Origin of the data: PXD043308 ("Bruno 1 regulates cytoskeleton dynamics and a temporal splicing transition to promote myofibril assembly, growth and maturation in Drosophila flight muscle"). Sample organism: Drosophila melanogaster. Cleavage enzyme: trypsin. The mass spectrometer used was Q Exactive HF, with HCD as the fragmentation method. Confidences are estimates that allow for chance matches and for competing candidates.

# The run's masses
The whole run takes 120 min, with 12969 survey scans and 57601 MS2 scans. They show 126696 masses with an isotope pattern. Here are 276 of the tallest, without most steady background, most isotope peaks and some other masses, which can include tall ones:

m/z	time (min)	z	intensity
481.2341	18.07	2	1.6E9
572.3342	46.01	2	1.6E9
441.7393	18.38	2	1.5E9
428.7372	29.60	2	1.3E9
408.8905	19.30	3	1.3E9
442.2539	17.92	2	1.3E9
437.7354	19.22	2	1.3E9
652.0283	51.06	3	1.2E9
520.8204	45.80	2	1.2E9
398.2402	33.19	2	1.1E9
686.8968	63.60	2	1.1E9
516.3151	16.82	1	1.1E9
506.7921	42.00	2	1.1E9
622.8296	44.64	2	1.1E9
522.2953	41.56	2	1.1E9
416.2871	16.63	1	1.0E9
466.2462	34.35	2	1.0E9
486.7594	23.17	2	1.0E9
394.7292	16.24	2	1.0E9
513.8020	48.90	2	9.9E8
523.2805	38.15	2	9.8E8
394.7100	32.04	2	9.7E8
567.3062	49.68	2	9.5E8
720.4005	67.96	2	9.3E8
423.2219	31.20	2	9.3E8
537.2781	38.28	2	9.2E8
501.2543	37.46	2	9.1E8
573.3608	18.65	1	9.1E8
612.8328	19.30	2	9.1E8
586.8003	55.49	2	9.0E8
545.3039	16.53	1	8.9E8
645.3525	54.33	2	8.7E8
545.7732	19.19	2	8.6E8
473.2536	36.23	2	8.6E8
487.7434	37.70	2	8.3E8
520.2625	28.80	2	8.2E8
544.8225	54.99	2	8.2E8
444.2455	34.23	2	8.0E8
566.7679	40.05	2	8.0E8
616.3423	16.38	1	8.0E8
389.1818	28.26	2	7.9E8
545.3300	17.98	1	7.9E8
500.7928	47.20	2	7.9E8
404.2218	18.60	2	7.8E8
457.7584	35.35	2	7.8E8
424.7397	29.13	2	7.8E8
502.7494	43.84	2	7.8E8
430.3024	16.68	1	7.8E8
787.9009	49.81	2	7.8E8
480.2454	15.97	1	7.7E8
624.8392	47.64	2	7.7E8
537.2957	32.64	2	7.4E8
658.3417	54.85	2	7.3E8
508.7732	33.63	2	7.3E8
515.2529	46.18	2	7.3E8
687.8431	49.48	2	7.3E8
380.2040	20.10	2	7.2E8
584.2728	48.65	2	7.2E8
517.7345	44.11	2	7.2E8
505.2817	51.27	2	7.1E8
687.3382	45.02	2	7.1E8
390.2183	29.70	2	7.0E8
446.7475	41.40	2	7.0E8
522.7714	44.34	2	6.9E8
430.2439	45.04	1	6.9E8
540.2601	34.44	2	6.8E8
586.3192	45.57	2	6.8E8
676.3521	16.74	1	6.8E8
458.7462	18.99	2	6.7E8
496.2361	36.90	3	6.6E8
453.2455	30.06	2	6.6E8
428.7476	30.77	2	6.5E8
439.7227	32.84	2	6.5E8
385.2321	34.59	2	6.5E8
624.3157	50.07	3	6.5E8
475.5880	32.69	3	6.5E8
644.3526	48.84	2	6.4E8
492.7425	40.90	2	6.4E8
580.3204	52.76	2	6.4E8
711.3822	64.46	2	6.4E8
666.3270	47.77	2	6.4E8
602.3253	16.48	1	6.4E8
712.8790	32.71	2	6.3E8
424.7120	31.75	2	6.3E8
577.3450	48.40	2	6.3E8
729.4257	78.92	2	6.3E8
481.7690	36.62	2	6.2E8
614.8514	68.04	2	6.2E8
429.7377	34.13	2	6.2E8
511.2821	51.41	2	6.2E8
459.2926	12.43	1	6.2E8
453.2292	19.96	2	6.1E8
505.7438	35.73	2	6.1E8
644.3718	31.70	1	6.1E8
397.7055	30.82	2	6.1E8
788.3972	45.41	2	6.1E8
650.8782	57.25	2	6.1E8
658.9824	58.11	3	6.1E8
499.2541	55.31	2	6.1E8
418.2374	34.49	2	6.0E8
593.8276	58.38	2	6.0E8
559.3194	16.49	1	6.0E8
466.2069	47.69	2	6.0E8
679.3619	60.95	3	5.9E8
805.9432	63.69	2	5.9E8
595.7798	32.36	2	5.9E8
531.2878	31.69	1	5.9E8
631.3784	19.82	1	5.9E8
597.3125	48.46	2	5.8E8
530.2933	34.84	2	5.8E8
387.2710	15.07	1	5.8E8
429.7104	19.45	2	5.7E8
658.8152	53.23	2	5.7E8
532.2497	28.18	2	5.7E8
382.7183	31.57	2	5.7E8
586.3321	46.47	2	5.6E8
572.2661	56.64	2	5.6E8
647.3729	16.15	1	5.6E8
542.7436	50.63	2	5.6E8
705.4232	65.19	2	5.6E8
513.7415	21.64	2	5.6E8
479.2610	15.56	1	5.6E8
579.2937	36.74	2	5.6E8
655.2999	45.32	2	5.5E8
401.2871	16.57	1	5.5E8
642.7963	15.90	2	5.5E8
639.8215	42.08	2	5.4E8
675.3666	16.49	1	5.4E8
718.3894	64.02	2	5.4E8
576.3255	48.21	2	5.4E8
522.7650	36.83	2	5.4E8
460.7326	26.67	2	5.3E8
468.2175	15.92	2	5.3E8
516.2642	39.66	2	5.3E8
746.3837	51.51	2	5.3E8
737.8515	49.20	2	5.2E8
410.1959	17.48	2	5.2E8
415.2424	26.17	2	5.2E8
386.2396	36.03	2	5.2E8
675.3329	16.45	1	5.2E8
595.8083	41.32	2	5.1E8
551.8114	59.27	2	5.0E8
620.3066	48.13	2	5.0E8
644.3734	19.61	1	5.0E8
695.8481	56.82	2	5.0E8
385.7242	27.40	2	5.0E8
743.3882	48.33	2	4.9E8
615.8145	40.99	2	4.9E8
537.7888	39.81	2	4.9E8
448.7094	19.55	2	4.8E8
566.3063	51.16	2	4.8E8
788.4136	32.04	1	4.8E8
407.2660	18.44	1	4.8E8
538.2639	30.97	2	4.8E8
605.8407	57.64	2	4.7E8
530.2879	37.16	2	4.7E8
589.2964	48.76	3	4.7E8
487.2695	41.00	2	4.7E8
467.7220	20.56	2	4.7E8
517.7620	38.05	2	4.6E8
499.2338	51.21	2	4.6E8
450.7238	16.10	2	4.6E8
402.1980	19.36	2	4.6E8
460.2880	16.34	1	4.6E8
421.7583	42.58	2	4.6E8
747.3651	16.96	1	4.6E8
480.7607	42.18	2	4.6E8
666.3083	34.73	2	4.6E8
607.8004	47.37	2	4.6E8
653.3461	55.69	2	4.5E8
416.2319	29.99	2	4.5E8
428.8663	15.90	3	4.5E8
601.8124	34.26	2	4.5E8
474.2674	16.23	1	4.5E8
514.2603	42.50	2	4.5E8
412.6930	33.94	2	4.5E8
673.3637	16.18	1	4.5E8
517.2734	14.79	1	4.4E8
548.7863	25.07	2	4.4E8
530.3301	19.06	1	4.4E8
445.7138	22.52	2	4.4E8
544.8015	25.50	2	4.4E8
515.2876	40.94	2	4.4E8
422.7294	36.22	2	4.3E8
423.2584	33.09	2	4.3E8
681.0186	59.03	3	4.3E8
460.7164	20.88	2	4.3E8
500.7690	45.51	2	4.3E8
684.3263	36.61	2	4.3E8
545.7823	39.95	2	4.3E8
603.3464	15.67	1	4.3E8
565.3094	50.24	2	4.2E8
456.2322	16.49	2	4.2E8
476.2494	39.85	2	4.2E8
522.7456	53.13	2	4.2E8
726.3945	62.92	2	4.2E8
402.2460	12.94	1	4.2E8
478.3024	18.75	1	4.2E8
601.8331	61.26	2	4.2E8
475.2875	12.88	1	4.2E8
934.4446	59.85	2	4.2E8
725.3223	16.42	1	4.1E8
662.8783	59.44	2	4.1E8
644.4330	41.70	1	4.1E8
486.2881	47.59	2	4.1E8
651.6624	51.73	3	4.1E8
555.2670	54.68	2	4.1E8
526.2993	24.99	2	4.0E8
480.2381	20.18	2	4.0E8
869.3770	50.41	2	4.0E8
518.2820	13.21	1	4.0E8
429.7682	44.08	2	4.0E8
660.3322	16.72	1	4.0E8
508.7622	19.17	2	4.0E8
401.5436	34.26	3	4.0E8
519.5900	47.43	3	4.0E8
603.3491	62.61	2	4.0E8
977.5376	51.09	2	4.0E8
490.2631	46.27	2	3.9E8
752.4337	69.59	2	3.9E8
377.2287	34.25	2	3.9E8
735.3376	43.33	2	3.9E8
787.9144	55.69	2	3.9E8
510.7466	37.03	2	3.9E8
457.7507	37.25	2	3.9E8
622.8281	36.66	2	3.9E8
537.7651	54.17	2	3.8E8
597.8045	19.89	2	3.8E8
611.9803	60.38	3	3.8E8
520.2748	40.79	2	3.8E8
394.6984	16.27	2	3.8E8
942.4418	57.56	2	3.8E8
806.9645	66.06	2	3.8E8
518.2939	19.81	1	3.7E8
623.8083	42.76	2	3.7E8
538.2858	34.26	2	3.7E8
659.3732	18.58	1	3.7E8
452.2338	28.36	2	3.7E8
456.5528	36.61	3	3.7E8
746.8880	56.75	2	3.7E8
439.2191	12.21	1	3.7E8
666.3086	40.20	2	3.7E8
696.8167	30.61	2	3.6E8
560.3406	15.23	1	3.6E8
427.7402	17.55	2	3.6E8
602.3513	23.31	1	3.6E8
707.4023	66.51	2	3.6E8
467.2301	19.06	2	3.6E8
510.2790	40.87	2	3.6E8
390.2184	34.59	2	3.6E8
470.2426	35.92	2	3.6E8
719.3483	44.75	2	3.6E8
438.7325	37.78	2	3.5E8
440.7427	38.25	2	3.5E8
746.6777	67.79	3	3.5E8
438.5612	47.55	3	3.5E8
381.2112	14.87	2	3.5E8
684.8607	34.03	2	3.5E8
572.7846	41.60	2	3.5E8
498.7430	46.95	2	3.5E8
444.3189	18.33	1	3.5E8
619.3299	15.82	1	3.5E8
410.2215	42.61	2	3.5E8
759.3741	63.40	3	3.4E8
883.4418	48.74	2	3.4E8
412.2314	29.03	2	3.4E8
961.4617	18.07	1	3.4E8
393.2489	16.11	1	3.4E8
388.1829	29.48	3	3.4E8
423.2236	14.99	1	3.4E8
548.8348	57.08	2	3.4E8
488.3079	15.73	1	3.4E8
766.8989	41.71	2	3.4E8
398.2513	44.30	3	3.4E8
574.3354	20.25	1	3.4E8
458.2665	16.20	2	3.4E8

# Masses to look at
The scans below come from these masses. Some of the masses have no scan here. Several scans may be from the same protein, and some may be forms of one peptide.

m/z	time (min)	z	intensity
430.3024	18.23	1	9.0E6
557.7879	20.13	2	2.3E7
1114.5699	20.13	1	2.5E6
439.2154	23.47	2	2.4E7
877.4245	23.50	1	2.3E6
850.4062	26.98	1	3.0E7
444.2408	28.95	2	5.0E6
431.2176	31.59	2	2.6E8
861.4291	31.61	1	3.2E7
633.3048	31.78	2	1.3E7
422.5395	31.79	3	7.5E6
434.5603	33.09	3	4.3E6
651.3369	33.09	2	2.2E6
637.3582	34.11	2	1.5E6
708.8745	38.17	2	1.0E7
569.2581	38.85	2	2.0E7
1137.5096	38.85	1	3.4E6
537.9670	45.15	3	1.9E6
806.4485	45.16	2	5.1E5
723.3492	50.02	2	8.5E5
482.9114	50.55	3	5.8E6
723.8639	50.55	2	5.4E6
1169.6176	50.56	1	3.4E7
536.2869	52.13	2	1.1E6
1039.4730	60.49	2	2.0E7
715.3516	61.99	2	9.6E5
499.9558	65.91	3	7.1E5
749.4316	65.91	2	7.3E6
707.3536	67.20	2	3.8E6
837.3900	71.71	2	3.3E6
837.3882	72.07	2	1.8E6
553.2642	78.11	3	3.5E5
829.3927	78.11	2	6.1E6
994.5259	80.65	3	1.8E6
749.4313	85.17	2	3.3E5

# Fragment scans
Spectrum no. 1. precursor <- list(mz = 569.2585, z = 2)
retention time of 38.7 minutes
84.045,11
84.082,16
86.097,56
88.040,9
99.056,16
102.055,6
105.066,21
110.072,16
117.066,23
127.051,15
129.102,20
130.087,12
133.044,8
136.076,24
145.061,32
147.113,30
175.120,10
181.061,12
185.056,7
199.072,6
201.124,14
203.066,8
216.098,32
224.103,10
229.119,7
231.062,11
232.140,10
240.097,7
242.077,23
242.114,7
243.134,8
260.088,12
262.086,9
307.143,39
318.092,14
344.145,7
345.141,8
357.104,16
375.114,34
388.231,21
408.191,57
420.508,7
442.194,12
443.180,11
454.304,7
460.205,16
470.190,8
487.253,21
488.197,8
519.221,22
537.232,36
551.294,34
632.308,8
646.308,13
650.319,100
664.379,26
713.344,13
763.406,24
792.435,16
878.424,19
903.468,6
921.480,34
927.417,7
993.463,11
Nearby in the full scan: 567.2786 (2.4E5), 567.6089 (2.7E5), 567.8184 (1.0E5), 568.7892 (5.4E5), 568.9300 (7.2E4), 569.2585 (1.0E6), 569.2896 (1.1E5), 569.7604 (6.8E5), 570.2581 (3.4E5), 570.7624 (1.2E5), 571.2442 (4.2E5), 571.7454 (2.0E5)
Leading candidate: GSDDILETC(cam)K [99%]
Interpreted peaks: imm E-18 = 84.045 | imm K-17 = 84.082 | imm L/I = 86.097 | imm D = 88.040 | imm E = 102.055 | a2 = 117.066 | b2-18 = 127.051 | y1-18 = 129.102 | y1-17 = 130.087 | imm C(cam) = 133.044 | b2 = 145.061 | y1 = 147.113 | internal SD-18 = 185.056 | internal DI-28 = 201.124 | internal SD = 203.066 | internal DI = 229.119 | internal DD = 231.062 | b3-18 = 242.077 | internal LE = 243.134 | b3 = 260.088 | internal TC(cam) = 262.086 | y2 = 307.143 | internal SDD = 318.092 | internal DDI = 344.145 | b4-18 = 357.104 | b4 = 375.114 | y3 = 408.191 | a5 = 460.205 | b5-18 = 470.190 | b5 = 488.197 | y4-18 = 519.221 | y4 = 537.232 | y5-18 = 632.308 | y5 = 650.319 | y6 = 763.406 | y7 = 878.424 | y8 = 993.463
Likely co-fragmented peptide: SQEQLYGVGR, 2+, precursor 568.79. Ions: y1 = 175.120 | b2 = 216.098 | y2 = 232.140 | b3 = 345.141 | y4 = 388.231 | y5 = 551.294 | y6 = 664.379 | y7 = 792.435 | y8 = 921.480

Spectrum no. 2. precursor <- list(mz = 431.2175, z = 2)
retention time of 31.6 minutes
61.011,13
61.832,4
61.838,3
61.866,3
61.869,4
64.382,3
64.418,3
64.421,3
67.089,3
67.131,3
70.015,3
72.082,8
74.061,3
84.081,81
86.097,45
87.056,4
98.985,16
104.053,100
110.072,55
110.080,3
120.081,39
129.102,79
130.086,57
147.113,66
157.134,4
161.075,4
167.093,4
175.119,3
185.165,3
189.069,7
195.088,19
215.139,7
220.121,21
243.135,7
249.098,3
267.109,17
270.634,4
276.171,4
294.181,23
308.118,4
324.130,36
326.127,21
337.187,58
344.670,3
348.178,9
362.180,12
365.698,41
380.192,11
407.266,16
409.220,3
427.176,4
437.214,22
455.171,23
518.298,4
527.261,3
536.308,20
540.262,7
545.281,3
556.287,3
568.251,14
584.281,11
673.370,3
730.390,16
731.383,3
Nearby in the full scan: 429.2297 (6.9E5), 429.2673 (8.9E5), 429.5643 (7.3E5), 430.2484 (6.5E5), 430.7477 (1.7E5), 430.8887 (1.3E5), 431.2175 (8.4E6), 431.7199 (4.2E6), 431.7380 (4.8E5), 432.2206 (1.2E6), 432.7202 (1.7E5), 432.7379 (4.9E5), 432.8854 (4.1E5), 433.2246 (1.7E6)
Leading candidate: MGHELFK [99%]
Interpreted peaks: imm K-17 = 84.081 | imm L/I = 86.097 | imm M = 104.053 | imm H = 110.072 | imm F = 120.081 | y1-18 = 129.102 | y1-17 = 130.086 | y1 = 147.113 | a2 = 161.075 | internal GH-28 = 167.093 | b2 = 189.069 | internal GH = 195.088 | internal EL-28 = 215.139 | internal EL = 243.135 | internal HE-18 = 249.098 | internal HE = 267.109 | y2-18 = 276.171 | y2 = 294.181 | b3-18 = 308.118 | internal GHE = 324.130 | b3 = 326.127 | y5^2+ = 337.187 | internal HEL-18 = 362.180 | y6^2+ = 365.698 | internal HEL = 380.192 | y3 = 407.266 | a4 = 427.176 | internal GHEL = 437.214 | b4 = 455.171 | y4-18 = 518.298 | internal HELF = 527.261 | y4 = 536.308 | a5 = 540.262 | b5 = 568.251 | y5 = 673.370 | y6 = 730.390

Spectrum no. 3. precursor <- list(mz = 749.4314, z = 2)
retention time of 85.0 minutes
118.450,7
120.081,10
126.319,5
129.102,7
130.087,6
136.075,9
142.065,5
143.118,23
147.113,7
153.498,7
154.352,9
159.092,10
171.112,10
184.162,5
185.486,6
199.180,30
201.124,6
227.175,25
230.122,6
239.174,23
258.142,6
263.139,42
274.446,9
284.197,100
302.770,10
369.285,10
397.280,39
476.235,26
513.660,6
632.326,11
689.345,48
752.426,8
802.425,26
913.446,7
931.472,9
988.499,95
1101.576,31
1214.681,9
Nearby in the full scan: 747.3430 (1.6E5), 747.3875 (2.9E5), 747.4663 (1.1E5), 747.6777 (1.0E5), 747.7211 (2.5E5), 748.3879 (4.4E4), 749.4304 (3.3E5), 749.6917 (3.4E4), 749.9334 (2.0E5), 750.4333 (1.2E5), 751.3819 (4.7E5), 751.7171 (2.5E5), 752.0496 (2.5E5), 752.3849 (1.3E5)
Leading candidate: GIILIGEIGGVAEEK [99%]
Interpreted peaks: y1-18 = 129.102 | y1-17 = 130.087 | a2 = 143.118 | y1 = 147.113 | b2 = 171.112 | internal II-28 = 199.180 | internal II = 227.175 | y2-18 = 258.142 | b3 = 284.197 | a4 = 369.285 | b4 = 397.280 | y4 = 476.235 | y6 = 632.326 | y7 = 689.345 | y8 = 802.425 | y9 = 931.472 | y10 = 988.499 | y11 = 1101.576

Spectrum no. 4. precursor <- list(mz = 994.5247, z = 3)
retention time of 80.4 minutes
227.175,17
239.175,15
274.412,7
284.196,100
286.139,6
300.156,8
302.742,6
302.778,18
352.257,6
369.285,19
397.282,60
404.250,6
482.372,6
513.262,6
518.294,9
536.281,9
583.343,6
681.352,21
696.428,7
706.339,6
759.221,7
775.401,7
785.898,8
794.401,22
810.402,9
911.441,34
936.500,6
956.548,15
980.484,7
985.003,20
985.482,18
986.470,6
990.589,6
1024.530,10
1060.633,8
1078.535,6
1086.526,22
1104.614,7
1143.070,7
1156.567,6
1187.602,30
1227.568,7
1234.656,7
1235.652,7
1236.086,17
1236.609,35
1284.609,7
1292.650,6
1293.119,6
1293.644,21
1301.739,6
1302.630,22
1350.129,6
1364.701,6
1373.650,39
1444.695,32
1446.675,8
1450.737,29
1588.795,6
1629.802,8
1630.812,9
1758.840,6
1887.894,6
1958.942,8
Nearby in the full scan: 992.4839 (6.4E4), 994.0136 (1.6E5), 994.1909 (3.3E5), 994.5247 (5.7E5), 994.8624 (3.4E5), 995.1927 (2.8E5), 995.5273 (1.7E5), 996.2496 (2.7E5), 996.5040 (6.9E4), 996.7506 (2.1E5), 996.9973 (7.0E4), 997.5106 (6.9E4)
Relative to scan 3, this peptide measures about 1483.70 Da heavier. Recurring here: scan 3's b3 and b4. Shifted by that mass: scan 3's y1 to 1630.812 (y14 here).
Leading candidate: GIILIGEIGGVAEEK(cm)AADYLTEYNSGIK [70%]
Interpreted peaks: internal II = 227.175 | b3 = 284.196 | internal IGE = 300.156 | a4 = 369.285 | b4 = 397.282 | y4 = 404.250 | y5 = 518.294 | y6 = 681.352 | b7 = 696.428 | y7 = 810.402 | y8 = 911.441 | y9 = 1024.530 | y10 = 1187.602 | y23-18^2+ = 1227.568 | y23^2+ = 1236.609 | y11-18 = 1284.609 | y24^2+ = 1293.119 | y11 = 1302.630 | y12 = 1373.650 | y13 = 1444.695 | y14 = 1630.812

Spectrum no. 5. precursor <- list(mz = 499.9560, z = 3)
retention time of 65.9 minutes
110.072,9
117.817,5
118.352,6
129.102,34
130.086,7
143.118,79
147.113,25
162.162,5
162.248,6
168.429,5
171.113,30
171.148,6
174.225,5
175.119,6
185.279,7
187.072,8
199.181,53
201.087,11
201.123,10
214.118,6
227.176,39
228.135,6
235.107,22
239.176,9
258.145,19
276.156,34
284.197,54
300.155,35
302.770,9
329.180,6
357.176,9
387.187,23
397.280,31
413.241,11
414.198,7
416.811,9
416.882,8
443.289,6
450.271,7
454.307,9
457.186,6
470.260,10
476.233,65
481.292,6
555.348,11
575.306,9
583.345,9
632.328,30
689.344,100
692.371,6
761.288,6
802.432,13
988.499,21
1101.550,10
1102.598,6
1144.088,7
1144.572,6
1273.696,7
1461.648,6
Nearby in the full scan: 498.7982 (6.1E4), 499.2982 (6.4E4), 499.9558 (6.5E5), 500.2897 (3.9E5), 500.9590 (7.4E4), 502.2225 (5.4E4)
Same neutral mass as scan 3, in a different charge state, but 19 min earlier. Recurring here: scan 3's b3, b4, y1, y4, y6, y7, y8 and y10.
Leading candidate: GIILIGEIGGVAEEK [99%]
Interpreted peaks: y1-18 = 129.102 | y1-17 = 130.086 | a2 = 143.118 | y1 = 147.113 | b2 = 171.113 | internal GE = 187.072 | internal II-28 = 199.181 | internal AE = 201.087 | internal GGV = 214.118 | internal II = 227.176 | internal IGG = 228.135 | y2-18 = 258.145 | y2 = 276.156 | b3 = 284.197 | internal IGE = 300.155 | internal GEIG = 357.176 | y3-18 = 387.187 | b4 = 397.280 | internal LIGE = 413.241 | y4 = 476.233 | y5 = 575.306 | y6 = 632.328 | y7 = 689.344 | y8 = 802.432 | y10 = 988.499

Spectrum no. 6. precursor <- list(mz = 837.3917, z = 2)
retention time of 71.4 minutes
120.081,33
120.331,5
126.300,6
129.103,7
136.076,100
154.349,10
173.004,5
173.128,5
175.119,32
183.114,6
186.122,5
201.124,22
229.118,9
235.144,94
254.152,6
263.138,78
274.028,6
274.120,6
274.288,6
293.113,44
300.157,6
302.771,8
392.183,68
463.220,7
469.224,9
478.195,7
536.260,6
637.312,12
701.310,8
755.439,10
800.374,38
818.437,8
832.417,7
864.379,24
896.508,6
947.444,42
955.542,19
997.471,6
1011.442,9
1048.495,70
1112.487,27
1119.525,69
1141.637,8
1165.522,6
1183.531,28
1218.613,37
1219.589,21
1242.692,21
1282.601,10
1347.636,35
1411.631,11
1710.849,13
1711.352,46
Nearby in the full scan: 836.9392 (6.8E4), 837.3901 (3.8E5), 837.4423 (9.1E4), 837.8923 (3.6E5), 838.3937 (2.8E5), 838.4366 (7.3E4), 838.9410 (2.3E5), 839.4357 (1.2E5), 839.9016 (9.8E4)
Leading candidate: VYEVATFYTMFM(ox)R [85%]; VYEVATFYTM(ox)FMR [10%]
These differ only in where the modification sits.
Interpreted peaks for the first candidate: imm F = 120.081 | imm Y = 136.076 | y1 = 175.119 | internal EV-28 = 201.124 | internal EV = 229.118 | a2 = 235.144 | b2 = 263.138 | internal YE = 293.113 | internal EVA = 300.157 | b3 = 392.183 | internal YEVA = 463.220 | y3 = 469.224 | y5-64 = 637.312 | y5 = 701.310 | y6-64 = 800.374 | y6 = 864.379 | y7-64 = 947.444 | y7 = 1011.442 | y8-64 = 1048.495 | y8 = 1112.487 | y9-64 = 1119.525 | y9-18 = 1165.522 | y9 = 1183.531 | y10 = 1282.601 | y11-64 = 1347.636 | y11 = 1411.631

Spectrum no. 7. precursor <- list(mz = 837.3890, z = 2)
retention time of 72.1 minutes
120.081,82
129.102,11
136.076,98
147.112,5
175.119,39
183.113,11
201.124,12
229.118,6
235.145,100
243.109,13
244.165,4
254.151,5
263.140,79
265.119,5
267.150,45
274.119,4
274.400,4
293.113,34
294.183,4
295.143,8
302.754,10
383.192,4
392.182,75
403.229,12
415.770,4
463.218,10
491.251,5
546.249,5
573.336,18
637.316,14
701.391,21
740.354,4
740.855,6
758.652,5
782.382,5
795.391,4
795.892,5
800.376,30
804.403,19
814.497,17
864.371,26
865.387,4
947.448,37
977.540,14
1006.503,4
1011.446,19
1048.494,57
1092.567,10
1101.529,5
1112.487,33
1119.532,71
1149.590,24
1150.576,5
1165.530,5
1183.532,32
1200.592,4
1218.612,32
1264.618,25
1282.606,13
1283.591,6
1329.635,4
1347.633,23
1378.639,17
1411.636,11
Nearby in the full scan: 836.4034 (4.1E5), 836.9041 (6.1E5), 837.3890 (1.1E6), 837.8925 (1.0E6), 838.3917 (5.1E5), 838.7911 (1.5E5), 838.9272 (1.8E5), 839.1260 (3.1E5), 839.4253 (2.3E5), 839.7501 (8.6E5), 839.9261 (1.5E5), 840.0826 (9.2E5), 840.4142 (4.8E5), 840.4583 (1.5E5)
The same precursor as scan 6. A modification may sit on another residue here, which would move the fragments between the two sites. Shared peaks include that scan's b3, y1, y6, y7, y8, y9, y10 and y11.
Leading candidate: VYEVATFYTM(ox)FMR [70%]; VYEVATFYTMFM(ox)R [25%]
These differ only in where the modification sits.
Interpreted peaks for the first candidate: imm F = 120.081 | imm Y = 136.076 | y1 = 175.119 | internal EV-28 = 201.124 | internal EV = 229.118 | a2 = 235.145 | b2 = 263.140 | internal YT = 265.119 | internal YE = 293.113 | b3 = 392.182 | internal YEVA = 463.218 | b4 = 491.251 | y5-64 = 637.316 | y6-64 = 800.376 | y6 = 864.371 | y7-64 = 947.448 | y7 = 1011.446 | y8-64 = 1048.494 | y8 = 1112.487 | y9-64 = 1119.532 | y9-18 = 1165.530 | y9 = 1183.532 | y10 = 1282.606 | y11 = 1411.636

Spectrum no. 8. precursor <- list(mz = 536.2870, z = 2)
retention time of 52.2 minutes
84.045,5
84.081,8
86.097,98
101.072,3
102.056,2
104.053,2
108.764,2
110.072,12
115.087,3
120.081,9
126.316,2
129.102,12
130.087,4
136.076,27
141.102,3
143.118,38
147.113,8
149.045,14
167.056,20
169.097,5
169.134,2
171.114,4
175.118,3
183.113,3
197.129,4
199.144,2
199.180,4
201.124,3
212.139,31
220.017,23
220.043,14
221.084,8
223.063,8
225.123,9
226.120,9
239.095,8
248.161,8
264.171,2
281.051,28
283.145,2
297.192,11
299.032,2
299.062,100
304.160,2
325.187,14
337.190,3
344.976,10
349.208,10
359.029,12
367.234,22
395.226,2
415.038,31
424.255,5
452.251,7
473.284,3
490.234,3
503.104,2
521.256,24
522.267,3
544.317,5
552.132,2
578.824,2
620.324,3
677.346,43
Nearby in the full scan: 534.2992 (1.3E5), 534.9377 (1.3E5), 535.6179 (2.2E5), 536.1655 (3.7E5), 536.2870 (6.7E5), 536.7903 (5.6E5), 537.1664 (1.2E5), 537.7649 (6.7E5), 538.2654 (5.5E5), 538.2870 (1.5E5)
Leading candidate: (pyro)-QLGIGVGDTTK [99%]
Interpreted peaks: a1 = 84.045 | imm K-17 = 84.081 | imm L/I = 86.097 | imm Q = 101.072 | y1-18 = 129.102 | y1-17 = 130.087 | y1 = 147.113 | a2 = 197.129 | b2 = 225.123 | y2 = 248.161 | y3 = 349.208 | a4 = 367.234 | b4 = 395.226 | a5 = 424.255 | b5 = 452.251 | y5 = 521.256 | y6 = 620.324 | y7 = 677.346

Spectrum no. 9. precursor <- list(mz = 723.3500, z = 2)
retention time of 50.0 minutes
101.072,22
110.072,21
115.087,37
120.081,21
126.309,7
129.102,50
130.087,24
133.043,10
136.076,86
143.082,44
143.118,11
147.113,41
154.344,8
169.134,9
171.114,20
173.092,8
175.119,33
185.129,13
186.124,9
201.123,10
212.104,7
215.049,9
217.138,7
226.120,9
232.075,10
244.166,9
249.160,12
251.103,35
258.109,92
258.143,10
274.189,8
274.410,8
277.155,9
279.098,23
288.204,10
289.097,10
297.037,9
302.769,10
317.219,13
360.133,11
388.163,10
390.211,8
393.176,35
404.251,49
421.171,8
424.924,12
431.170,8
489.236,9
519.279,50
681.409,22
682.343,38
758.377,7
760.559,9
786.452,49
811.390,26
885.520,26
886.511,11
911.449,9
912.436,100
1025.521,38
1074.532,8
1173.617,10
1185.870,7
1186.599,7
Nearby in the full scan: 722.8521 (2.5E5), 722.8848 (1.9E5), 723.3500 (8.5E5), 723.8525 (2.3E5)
Leading candidate: AADYLTEYN(deam)SGIK [90%]
Interpreted peaks: a2 = 115.087 | y1-18 = 129.102 | y1-17 = 130.087 | imm Y = 136.076 | b2 = 143.082 | internal GI-28 = 143.118 | y1 = 147.113 | internal GI = 171.114 | internal YL-28 = 249.160 | internal DY-28 = 251.103 | b3 = 258.109 | internal YL = 277.155 | internal DY = 279.098 | y3 = 317.219 | a4 = 393.176 | y4 = 404.251 | b4 = 421.171 | y5 = 519.279 | y6 = 682.343 | y7 = 811.390 | y8 = 912.436 | y9 = 1025.521

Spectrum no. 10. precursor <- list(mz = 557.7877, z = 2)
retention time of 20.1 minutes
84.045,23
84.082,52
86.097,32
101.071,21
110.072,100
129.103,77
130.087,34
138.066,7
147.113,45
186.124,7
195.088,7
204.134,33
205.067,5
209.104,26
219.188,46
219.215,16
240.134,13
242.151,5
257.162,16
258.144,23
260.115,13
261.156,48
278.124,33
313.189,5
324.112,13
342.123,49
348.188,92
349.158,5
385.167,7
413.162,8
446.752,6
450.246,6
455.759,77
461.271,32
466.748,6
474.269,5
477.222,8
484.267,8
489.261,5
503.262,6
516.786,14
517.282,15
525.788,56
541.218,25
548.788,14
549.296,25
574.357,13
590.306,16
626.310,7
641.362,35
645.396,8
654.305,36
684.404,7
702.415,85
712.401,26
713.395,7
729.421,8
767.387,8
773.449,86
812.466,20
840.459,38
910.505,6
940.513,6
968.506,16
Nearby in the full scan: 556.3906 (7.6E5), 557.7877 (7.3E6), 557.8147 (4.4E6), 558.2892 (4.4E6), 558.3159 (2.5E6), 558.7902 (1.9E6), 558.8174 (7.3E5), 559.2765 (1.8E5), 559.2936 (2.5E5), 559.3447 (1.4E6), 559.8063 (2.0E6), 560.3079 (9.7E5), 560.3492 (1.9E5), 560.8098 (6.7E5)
Leading candidate: M(ox)GHAGAIISGGK [99%]
Interpreted peaks: imm K-17 = 84.082 | imm L/I = 86.097 | imm H = 110.072 | y1-18 = 129.103 | y1-17 = 130.087 | y1 = 147.113 | y2-18 = 186.124 | internal GH = 195.088 | y2 = 204.134 | b2 = 205.067 | internal HA = 209.104 | internal ISG-18 = 240.134 | internal GAI = 242.151 | internal ISG = 258.144 | y3 = 261.156 | b3-64 = 278.124 | internal AGAI = 313.189 | b3-18 = 324.112 | b3 = 342.123 | y4 = 348.188 | a4 = 385.167 | b4 = 413.162 | y10-18^2+ = 446.752 | y10^2+ = 455.759 | y5 = 461.271 | b6-64 = 477.222 | y11^2+ = 484.267 | prec-64^2+ = 525.788 | b6 = 541.218 | prec-18^2+ = 548.788 | y6 = 574.357 | b7-64 = 590.306 | a7 = 626.310 | y7 = 645.396 | b7 = 654.305 | y8-18 = 684.404 | y8 = 702.415 | b8 = 767.387 | y9 = 773.449 | y10 = 910.505

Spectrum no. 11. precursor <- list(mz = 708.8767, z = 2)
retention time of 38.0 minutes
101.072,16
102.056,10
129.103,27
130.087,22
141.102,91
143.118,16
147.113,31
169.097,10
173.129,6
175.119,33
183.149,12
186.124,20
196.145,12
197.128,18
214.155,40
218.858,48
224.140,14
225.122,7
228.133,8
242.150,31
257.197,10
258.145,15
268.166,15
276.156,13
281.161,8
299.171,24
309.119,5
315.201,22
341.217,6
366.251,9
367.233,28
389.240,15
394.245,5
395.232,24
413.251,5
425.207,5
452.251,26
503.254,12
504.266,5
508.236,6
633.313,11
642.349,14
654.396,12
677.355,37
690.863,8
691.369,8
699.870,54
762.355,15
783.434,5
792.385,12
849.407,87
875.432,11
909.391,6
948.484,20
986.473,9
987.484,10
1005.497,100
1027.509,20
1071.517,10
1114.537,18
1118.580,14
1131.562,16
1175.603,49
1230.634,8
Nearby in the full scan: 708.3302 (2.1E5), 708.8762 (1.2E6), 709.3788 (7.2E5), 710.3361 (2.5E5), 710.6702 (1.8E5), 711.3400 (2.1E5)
Leading candidate: QLGIGVGDTTK(cam)DR [70%]
Interpreted peaks: a1 = 101.072 | y1 = 175.119 | a2 = 214.155 | b2-18 = 224.140 | b2-17 = 225.122 | internal GIG = 228.133 | b2 = 242.150 | b3-18 = 281.161 | b3 = 299.171 | internal LGIG = 341.217 | b4-18 = 394.245 | b4-17 = 395.232 | y7^2+ = 425.207 | b5-17 = 452.251 | y9^2+ = 503.254 | y5 = 677.355 | prec-18^2+ = 699.870 | y6 = 792.385 | y7 = 849.407 | y8 = 948.484 | y9-18 = 987.484 | y9 = 1005.497 | y10 = 1118.580 | y11 = 1175.603

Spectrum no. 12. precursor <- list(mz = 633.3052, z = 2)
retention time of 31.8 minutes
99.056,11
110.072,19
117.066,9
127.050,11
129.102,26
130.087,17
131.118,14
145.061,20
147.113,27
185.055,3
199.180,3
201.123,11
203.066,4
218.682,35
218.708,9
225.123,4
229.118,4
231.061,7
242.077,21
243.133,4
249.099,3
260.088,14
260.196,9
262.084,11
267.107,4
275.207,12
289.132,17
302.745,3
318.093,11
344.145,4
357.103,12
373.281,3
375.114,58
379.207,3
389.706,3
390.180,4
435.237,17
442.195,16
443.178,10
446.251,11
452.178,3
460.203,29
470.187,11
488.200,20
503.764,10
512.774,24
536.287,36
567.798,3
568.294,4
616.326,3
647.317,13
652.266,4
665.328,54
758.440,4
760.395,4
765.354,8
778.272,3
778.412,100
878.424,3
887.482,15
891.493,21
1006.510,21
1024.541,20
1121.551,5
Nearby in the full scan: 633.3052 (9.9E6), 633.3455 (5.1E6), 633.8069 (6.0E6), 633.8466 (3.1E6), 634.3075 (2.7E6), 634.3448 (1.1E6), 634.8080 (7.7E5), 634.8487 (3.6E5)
Against scan 1, the neutral mass is about 128.09 Da heavier. Recurring here: scan 1's b2, b3, b4, b5 and y1. Shifted by that mass: scan 1's y2 to 435.237 (y3 here), y3 to 536.287 (y4 here), y4 to 665.328 (y5 here), y5 to 778.412 (y6 here), y6 to 891.493 (y7 here).
Leading candidate: GSDDILETC(cam)KK [99%]
Interpreted peaks: a2 = 117.066 | b2-18 = 127.050 | y1-18 = 129.102 | y1-17 = 130.087 | b2 = 145.061 | y1 = 147.113 | internal SD-18 = 185.055 | internal DI-28 = 201.123 | internal SD = 203.066 | internal LE-18 = 225.123 | internal DI = 229.118 | internal DD = 231.061 | b3-18 = 242.077 | internal LE = 243.133 | b3 = 260.088 | internal TC(cam) = 262.084 | y2 = 275.207 | internal C(cam)K = 289.132 | internal SDD = 318.093 | internal DDI = 344.145 | b4-18 = 357.103 | b4 = 375.114 | y6^2+ = 389.706 | internal TC(cam)K = 390.180 | y3 = 435.237 | y7^2+ = 446.251 | a5 = 460.203 | b5-18 = 470.187 | b5 = 488.200 | y8^2+ = 503.764 | y4 = 536.287 | y5-18 = 647.317 | y5 = 665.328 | y6-18 = 760.395 | y6 = 778.412 | y7 = 891.493 | y9 = 1121.551
Likely co-fragmented peptide: LQHEQQELLK, 2+, precursor 633.35. Ions: y2 = 260.196 | y3 = 373.281 | b3 = 379.207 | y6 = 758.440 | y7 = 887.482 | y8 = 1024.541

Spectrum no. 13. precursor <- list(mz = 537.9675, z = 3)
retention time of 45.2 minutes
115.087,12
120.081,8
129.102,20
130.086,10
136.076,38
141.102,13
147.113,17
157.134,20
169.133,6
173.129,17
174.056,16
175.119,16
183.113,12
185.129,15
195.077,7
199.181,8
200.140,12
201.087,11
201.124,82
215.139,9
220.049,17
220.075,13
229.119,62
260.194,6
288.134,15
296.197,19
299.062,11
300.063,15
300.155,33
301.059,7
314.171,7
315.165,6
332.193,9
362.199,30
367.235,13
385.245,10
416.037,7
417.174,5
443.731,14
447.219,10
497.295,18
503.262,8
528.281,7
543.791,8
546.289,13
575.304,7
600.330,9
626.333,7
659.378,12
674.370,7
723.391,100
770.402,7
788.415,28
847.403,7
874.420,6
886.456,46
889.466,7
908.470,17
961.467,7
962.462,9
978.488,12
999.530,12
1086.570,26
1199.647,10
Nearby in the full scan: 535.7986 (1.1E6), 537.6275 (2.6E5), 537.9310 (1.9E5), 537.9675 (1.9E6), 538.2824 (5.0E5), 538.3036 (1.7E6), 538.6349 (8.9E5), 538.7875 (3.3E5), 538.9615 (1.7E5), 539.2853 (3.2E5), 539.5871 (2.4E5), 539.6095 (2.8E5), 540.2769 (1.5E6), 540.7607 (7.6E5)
Leading candidate: VEAILSIYPEGHKR [99%]
Interpreted peaks: imm Y = 136.076 | internal AI-28 = 157.134 | y1 = 175.119 | internal AI = 185.129 | internal EA = 201.087 | a2 = 201.124 | b2 = 229.119 | b3 = 300.155 | internal EAI = 314.171 | y6^2+ = 362.199 | internal AILS = 385.245 | y7^2+ = 443.731 | y4 = 497.295 | y9^2+ = 543.791 | y10^2+ = 600.330 | y5 = 626.333 | y6 = 723.391 | y7 = 886.456 | y8 = 999.530 | y9 = 1086.570 | y10 = 1199.647

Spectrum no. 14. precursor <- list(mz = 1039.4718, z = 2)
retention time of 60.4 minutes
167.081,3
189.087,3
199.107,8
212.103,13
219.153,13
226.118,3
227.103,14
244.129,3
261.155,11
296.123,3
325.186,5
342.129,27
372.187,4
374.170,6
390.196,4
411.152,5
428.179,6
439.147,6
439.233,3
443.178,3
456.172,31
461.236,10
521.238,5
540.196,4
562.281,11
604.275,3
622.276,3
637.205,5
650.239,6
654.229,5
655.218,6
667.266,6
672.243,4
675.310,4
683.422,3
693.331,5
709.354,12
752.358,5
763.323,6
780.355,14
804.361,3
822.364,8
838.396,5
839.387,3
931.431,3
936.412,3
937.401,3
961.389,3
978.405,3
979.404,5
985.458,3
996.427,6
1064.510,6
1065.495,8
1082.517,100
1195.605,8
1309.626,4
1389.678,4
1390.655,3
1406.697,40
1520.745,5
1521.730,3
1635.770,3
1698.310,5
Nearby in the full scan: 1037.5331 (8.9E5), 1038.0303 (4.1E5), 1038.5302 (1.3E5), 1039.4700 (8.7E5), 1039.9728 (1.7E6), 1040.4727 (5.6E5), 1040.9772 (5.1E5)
Leading candidate: DTPEDNPNIPFEFTAENK [99%]
Interpreted peaks: a2 = 189.087 | internal TP = 199.107 | internal NP = 212.103 | internal PE = 227.103 | y2-17 = 244.129 | y2 = 261.155 | b3-18 = 296.123 | internal PNI = 325.186 | internal PED = 342.129 | y3-18 = 372.187 | internal PFE = 374.170 | y3 = 390.196 | internal NPNI = 439.233 | b4 = 443.178 | internal PEDN = 456.172 | y4 = 461.236 | internal PFEF = 521.238 | b5-18 = 540.196 | y5 = 562.281 | b6-18 = 654.229 | b6-17 = 655.218 | internal PEDNPN = 667.266 | b6 = 672.243 | y6 = 709.354 | y13-17^2+ = 752.358 | y7 = 838.396 | y16^2+ = 931.431 | b9-18 = 978.405 | b9-17 = 979.404 | y8 = 985.458 | b9 = 996.427 | y9-18 = 1064.510 | y9-17 = 1065.495 | y9 = 1082.517 | y10 = 1195.605 | y11 = 1309.626 | y12-17 = 1389.678 | y12 = 1406.697 | y13 = 1520.745 | y14 = 1635.770

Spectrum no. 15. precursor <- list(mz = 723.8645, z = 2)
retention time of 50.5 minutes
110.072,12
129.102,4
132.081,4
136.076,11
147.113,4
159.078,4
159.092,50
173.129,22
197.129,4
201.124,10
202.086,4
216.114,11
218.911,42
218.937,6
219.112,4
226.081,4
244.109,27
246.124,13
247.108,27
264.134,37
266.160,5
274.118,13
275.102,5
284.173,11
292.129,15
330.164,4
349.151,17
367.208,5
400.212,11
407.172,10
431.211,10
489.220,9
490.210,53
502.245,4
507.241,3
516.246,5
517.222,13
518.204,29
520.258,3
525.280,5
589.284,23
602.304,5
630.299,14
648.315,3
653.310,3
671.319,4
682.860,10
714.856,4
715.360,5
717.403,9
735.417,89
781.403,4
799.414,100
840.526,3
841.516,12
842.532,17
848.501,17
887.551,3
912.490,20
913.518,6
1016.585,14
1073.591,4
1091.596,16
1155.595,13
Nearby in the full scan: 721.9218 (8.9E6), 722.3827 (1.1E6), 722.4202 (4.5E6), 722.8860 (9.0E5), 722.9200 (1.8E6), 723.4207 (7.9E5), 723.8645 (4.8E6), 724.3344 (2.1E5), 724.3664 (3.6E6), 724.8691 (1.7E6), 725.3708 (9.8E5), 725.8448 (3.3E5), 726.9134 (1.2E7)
Leading candidate: QYGWLPISAM(ox)HK [99%]
Interpreted peaks: imm H = 110.072 | y1-18 = 129.102 | imm Y = 136.076 | y1 = 147.113 | internal SA = 159.078 | imm W = 159.092 | internal IS-28 = 173.129 | internal IS = 201.124 | internal GW-28 = 216.114 | internal GW = 244.109 | a2 = 264.134 | y2-18 = 266.160 | b2-18 = 274.118 | b2-17 = 275.102 | y2 = 284.173 | b2 = 292.129 | b3 = 349.151 | y3-64 = 367.208 | y7^2+ = 400.212 | internal YGW = 407.172 | y3 = 431.211 | y4 = 502.245 | internal PISAM(ox) = 516.246 | b4-18 = 517.222 | b4-17 = 518.204 | internal YGWL = 520.258 | y5-64 = 525.280 | y5 = 589.284 | b5-18 = 630.299 | b5 = 648.315 | internal PISAM(ox)H = 653.310 | prec-18^2+ = 714.856 | prec-17^2+ = 715.360 | y7-64 = 735.417 | y7-18 = 781.403 | y7 = 799.414 | y8-64 = 848.501 | y8 = 912.490 | y10-64 = 1091.596 | y10 = 1155.595

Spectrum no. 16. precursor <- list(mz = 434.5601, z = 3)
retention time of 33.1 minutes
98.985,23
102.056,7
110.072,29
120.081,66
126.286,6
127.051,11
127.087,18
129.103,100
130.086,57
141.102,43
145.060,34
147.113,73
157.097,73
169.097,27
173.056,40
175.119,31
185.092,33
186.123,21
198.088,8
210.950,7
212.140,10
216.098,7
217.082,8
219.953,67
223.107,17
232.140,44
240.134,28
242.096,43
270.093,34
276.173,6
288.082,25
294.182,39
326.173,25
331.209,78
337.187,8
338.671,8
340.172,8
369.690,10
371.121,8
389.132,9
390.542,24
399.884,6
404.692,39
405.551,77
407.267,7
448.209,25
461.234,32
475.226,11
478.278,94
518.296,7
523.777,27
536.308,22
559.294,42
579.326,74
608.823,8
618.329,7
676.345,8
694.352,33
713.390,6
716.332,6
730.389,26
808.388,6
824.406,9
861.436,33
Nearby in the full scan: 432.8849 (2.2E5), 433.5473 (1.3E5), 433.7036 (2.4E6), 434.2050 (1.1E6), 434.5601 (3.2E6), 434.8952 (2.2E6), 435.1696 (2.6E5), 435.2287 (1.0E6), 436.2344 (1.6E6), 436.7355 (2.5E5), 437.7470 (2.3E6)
Relative to scan 2, the neutral mass is about 440.24 Da heavier. The peaks in common include scan 2's y1, y2, y3, y4, y5^2+ and y6.
Leading candidate: SPAK(cam)MGHELFK [90%]
Interpreted peaks: imm E = 102.056 | imm H = 110.072 | imm F = 120.081 | y1-18 = 129.103 | y1-17 = 130.086 | y1 = 147.113 | a2 = 157.097 | b2 = 185.092 | y2-18 = 276.173 | y2 = 294.182 | y5^2+ = 337.187 | y10^3+ = 405.551 | y3 = 407.267 | b8^2+ = 448.209 | y4-18 = 518.296 | y8^2+ = 523.777 | y4 = 536.308 | y9^2+ = 559.294 | y6 = 730.389 | y7 = 861.436

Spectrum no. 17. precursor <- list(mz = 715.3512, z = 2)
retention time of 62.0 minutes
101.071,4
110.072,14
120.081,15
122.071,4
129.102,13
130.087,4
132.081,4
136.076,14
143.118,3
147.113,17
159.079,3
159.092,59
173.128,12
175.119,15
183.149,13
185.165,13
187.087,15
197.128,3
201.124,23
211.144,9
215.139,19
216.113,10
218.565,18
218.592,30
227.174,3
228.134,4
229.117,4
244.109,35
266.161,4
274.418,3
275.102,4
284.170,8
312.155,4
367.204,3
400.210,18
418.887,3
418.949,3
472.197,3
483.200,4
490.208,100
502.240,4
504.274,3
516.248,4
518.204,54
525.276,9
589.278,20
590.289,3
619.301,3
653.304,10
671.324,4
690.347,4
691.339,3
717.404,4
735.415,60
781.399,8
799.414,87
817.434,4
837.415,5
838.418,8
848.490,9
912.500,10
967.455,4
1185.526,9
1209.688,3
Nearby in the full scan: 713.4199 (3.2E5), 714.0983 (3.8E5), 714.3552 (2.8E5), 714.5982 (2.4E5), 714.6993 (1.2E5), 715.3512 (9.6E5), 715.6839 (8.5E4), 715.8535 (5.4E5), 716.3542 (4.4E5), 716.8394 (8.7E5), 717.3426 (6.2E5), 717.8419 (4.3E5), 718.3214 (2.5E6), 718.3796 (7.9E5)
Relative to scan 15, this peptide measures about 17.03 Da lighter. Recurring here: scan 15's y1, y2, y4, y5, y7, y7^2+ and y8. Shifted by that mass: scan 15's b2 to 275.102.
Leading candidate: (pyro)-QYGWLPISAM(ox)HK [99%]
Interpreted peaks: imm Q = 101.071 | imm H = 110.072 | y1-18 = 129.102 | y1-17 = 130.087 | imm Y = 136.076 | y1 = 147.113 | imm W = 159.092 | y2-18 = 266.161 | b2 = 275.102 | y2 = 284.170 | y7^2+ = 400.210 | a4 = 490.208 | y4 = 502.240 | internal PISAM(ox) = 516.248 | b4 = 518.204 | y5-64 = 525.276 | y5 = 589.278 | internal PISAM(ox)H = 653.304 | y7-64 = 735.415 | y7-18 = 781.399 | y7 = 799.414 | y8 = 912.500

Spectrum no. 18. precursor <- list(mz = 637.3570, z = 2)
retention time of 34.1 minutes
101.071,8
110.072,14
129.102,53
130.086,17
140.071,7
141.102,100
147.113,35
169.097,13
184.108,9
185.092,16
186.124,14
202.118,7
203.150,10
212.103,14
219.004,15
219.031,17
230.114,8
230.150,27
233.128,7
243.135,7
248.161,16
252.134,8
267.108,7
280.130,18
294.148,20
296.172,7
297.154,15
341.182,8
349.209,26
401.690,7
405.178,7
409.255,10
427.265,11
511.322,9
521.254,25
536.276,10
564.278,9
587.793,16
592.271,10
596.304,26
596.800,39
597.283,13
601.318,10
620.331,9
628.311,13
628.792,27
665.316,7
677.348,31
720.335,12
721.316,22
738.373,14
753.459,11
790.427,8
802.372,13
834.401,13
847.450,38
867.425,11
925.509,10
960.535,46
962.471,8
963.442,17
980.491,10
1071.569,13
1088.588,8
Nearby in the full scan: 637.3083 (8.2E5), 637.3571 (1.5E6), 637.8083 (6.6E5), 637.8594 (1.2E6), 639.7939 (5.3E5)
Against scan 8, this peptide measures about 202.14 Da heavier. The peaks in common include scan 8's y1, y2, y3, y5, y6 and y7. Shifted by that mass: scan 8's b2 to 427.265 (b3 here).
Leading candidate: K(cam)QLGIGVGDTTK [50%]; (cam)-KQLGIGVGDTTK [35%]
These differ only in where the modification sits.
Interpreted peaks for the first candidate: imm Q = 101.071 | y1-18 = 129.102 | y1-17 = 130.086 | y1 = 147.113 | y2-18 = 230.150 | y2 = 248.161 | b2-18 = 296.172 | b2-17 = 297.154 | y3 = 349.209 | b3-18 = 409.255 | b3 = 427.265 | y5 = 521.254 | y6 = 620.331 | y7 = 677.348 | b7 = 753.459 | y8 = 790.427 | y9 = 847.450 | b9 = 925.509 | y10 = 960.535 | y11-17 = 1071.569 | y11 = 1088.588

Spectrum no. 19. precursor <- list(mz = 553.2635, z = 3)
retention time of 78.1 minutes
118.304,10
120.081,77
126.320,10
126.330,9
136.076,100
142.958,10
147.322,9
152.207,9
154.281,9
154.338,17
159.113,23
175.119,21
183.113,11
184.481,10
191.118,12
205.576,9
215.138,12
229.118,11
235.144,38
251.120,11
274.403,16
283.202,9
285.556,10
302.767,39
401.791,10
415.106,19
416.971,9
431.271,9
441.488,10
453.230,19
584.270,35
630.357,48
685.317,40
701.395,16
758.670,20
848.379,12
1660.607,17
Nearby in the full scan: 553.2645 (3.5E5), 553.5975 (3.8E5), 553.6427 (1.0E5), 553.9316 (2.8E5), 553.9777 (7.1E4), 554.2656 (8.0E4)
Compared with scan 6, this peptide measures about 16.00 Da lighter. Shared peaks include that scan's y1. Moved by the same mass: that scan's y3 to 453.230, y5 to 685.317, y6 to 848.379.
Leading candidate: VYEVATFYTMFMR [90%]
Interpreted peaks: imm F = 120.081 | imm Y = 136.076 | y1 = 175.119 | internal EV = 229.118 | a2 = 235.144 | y3 = 453.230 | y4 = 584.270 | y5 = 685.317 | y6 = 848.379

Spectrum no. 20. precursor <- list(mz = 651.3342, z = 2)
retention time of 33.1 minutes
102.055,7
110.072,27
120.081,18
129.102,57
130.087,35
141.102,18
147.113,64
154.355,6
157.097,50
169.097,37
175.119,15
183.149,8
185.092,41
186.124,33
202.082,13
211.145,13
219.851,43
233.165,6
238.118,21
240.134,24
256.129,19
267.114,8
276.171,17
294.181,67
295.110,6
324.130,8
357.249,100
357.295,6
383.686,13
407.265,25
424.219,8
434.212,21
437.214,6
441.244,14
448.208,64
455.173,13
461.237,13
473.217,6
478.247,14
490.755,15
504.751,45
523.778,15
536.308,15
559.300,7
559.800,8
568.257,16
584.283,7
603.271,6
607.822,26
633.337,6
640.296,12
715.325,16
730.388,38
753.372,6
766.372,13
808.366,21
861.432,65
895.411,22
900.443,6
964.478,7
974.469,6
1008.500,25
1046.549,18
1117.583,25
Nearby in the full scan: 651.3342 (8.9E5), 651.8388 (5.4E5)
Same neutral mass as scan 16, in a different charge state and at about the same time. Recurring here: that scan's y1, y2, y3, y4, y6, y7, y8^2+ and y9^2+.
Leading candidate: SPAK(cam)MGHELFK [90%]
Interpreted peaks: imm E = 102.055 | imm H = 110.072 | imm F = 120.081 | y1-18 = 129.102 | y1-17 = 130.087 | internal PA-28 = 141.102 | y1 = 147.113 | a2 = 157.097 | internal PA = 169.097 | b2 = 185.092 | b3-18 = 238.118 | b3 = 256.129 | y2-18 = 276.171 | y2 = 294.181 | internal GHE = 324.130 | b7^2+ = 383.686 | y3 = 407.265 | b4-17 = 424.219 | internal GHEL = 437.214 | b4 = 441.244 | b8^2+ = 448.208 | internal MGHE = 455.173 | b9^2+ = 504.751 | y8^2+ = 523.778 | y4 = 536.308 | y9^2+ = 559.300 | y9^2+ M+1 = 559.800 | y10^2+ = 607.822 | y6 = 730.388 | b7 = 766.372 | y7 = 861.432 | b8 = 895.411 | b9 = 1008.500 | y8 = 1046.549 | y9 = 1117.583

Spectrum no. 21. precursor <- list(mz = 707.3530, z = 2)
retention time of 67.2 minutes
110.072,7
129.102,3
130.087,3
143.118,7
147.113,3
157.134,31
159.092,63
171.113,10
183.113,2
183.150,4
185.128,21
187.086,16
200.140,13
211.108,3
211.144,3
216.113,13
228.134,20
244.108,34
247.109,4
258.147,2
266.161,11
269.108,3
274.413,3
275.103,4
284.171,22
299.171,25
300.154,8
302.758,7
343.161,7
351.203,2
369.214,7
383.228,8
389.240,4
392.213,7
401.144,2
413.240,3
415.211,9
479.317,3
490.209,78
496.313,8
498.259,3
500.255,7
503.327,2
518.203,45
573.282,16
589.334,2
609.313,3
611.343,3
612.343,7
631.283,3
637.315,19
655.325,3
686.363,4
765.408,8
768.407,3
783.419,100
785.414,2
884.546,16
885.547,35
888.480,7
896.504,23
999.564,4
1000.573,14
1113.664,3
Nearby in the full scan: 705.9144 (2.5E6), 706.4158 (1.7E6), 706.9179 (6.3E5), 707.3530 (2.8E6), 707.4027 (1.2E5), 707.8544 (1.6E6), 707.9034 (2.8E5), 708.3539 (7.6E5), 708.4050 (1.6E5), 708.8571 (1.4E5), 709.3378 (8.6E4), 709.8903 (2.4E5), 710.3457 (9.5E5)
Relative to scan 17, this peptide measures about 16.00 Da lighter. The peaks in common include that scan's b2, b4, y1 and y2. Moved by the same mass, divided by the ion's charge: scan 17's y5 to 573.282, y7 to 783.419, y7^2+ to 392.213, y8 to 896.504.
Leading candidate: (pyro)-QYGWLPISAMHK [99%]
Interpreted peaks: imm H = 110.072 | y1-18 = 129.102 | y1-17 = 130.087 | y1 = 147.113 | imm W = 159.092 | a2 = 247.109 | y2-18 = 266.161 | b2 = 275.103 | y2 = 284.171 | internal PISA = 369.214 | y7^2+ = 392.213 | y3 = 415.211 | a4 = 490.209 | internal PISAM = 500.255 | b4 = 518.203 | y5 = 573.282 | b5 = 631.283 | internal PISAMH = 637.315 | y6 = 686.363 | y7-18 = 765.408 | y7 = 783.419 | y8 = 896.504
Likely co-fragmented peptide: AVEILADIIQNSK, 2+, precursor 707.40. Ions: b2 = 171.113 | b3 = 300.154 | b4 = 413.240 | y5 = 589.334 | y8 = 888.480

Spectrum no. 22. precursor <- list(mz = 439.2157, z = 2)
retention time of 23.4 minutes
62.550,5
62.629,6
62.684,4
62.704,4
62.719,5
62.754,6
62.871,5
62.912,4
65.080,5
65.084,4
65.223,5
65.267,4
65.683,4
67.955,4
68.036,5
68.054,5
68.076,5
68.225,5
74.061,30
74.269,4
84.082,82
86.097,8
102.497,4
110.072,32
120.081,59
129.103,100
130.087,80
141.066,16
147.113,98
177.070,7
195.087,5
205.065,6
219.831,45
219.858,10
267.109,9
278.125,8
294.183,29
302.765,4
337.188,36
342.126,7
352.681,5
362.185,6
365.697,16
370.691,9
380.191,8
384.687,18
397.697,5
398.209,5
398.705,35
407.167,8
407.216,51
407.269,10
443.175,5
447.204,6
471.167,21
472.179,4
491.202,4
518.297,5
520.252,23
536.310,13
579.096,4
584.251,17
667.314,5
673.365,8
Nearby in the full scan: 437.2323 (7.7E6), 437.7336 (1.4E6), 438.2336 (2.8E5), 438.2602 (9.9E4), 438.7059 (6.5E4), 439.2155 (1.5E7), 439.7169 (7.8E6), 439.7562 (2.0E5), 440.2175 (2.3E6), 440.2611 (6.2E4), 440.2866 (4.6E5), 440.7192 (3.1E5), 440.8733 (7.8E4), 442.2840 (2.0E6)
Compared with scan 2, this peptide measures about 16.00 Da heavier. The peaks in common include scan 2's y1, y2, y3, y4, y5, y5^2+ and y6^2+. Moved by the same mass: that scan's b2 to 205.065, b3 to 342.126, b4 to 471.167, b5 to 584.251.
Leading candidate: M(ox)GHELFK [99%]
Interpreted peaks: imm K-17 = 84.082 | imm L/I = 86.097 | imm H = 110.072 | imm F = 120.081 | y1-18 = 129.103 | y1-17 = 130.087 | b2-64 = 141.066 | y1 = 147.113 | a2 = 177.070 | internal GH = 195.087 | b2 = 205.065 | internal HE = 267.109 | b3-64 = 278.125 | y2 = 294.183 | y5^2+ = 337.188 | b3 = 342.126 | internal HEL-18 = 362.185 | y6^2+ = 365.697 | internal HEL = 380.191 | b4-64 = 407.167 | prec-64^2+ = 407.216 | y3 = 407.269 | a4 = 443.175 | b4 = 471.167 | y4-18 = 518.297 | b5-64 = 520.252 | y4 = 536.310 | b5 = 584.251 | y5 = 673.365

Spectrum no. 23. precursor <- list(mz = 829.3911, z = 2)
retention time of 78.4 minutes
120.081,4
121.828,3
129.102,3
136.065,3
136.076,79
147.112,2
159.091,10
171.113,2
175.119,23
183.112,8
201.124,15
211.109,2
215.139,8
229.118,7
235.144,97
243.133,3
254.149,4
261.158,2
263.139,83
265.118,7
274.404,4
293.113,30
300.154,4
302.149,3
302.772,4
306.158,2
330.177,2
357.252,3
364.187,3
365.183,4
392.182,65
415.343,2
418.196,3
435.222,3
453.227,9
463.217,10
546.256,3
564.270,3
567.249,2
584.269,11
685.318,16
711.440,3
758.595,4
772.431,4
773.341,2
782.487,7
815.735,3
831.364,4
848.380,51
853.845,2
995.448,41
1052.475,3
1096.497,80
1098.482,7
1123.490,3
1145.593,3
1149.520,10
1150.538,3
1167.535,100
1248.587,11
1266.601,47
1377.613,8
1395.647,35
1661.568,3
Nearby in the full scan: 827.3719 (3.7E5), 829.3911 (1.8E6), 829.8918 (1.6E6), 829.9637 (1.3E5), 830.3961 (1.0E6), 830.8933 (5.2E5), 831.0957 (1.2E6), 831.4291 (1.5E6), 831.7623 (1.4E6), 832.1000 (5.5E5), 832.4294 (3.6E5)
The same neutral mass as scan 19, at another charge and at about the same time. Recurring here: that scan's y1, y3, y4, y5 and y6.
Leading candidate: VYEVATFYTMFMR [99%]
Interpreted peaks: imm F = 120.081 | imm Y = 136.076 | internal VA = 171.113 | y1 = 175.119 | internal EV-28 = 201.124 | internal EV-18 = 211.109 | internal EV = 229.118 | a2 = 235.144 | b2 = 263.139 | internal YT = 265.118 | internal YE = 293.113 | internal EVA = 300.154 | y2 = 306.158 | a3 = 364.187 | b3 = 392.182 | y3 = 453.227 | internal YEVA = 463.217 | y4 = 584.269 | y5 = 685.318 | y6 = 848.380 | y7 = 995.448 | y8 = 1096.497 | y9-18 = 1149.520 | y9 = 1167.535 | y10-18 = 1248.587 | y10 = 1266.601 | y11 = 1395.647

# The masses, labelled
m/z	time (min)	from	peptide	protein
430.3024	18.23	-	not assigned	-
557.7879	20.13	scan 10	M(ox)GHAGAIISGGK	Scsalpha1
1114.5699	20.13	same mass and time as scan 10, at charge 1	M(ox)GHAGAIISGGK	Scsalpha1
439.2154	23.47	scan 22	M(ox)GHELFK	Scsalpha1
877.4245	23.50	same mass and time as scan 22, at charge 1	M(ox)GHELFK	Scsalpha1
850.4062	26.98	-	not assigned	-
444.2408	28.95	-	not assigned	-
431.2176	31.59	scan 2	MGHELFK	Scsalpha1
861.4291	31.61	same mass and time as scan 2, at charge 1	MGHELFK	Scsalpha1
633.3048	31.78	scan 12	GSDDILETC(cam)KK	ND-24
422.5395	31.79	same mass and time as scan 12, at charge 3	GSDDILETC(cam)KK	ND-24
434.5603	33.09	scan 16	SPAK(cam)MGHELFK	Scsalpha1
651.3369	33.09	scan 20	SPAK(cam)MGHELFK	Scsalpha1
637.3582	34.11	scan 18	K(cam)QLGIGVGDTTK (site uncertain)	ND-24
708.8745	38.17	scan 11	QLGIGVGDTTK(cam)DR (uncertain)	ND-24, if the peptide is right
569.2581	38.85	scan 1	GSDDILETC(cam)K	ND-24
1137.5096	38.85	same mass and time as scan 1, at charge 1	GSDDILETC(cam)K	ND-24
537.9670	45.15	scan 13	VEAILSIYPEGHKR	ND-24
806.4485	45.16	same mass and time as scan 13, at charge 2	VEAILSIYPEGHKR	ND-24
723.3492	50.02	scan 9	AADYLTEYN(deam)SGIK	Scsalpha1
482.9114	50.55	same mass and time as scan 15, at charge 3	QYGWLPISAM(ox)HK	ND-24
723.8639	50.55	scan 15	QYGWLPISAM(ox)HK	ND-24
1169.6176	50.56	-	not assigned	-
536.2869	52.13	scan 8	(pyro)-QLGIGVGDTTK	ND-24
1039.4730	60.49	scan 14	DTPEDNPNIPFEFTAENK	ND-24
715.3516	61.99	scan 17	(pyro)-QYGWLPISAM(ox)HK	ND-24
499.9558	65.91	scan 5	GIILIGEIGGVAEEK	Scsalpha1
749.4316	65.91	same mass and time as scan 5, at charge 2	GIILIGEIGGVAEEK	Scsalpha1
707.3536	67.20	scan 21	(pyro)-QYGWLPISAMHK	ND-24
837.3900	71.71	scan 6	VYEVATFYTMFM(ox)R (site uncertain)	ND-24
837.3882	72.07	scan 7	VYEVATFYTM(ox)FMR (site uncertain)	ND-24
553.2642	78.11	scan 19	VYEVATFYTMFMR	ND-24
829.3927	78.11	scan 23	VYEVATFYTMFMR	ND-24
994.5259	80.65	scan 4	GIILIGEIGGVAEEK(cm)AADYLTEYNSGIK (uncertain)	Scsalpha1, if the peptide is right
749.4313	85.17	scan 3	GIILIGEIGGVAEEK	Scsalpha1

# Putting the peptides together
- Scans 1, 6, 7, 8, 12, 13, 14, 15, 17, 18, 19, 21 and 23: 8 peptides of GH08937p (ND-24, Q7JYN2). These scans cover residues 63-80, 83-96, 109-120, 132-144 and 164-185 of its 269 residues. Scan 11 may belong here too.
- Scans 2, 3, 5, 9, 10, 16, 20 and 22: 5 peptides of Succinate--CoA ligase [ADP/GDP-forming] subunit alpha, mitochondrial (Scsalpha1, Q94522). These scans cover residues 233-260, 279-290 and 310-320 of its 328 residues. Scan 4 may belong here too.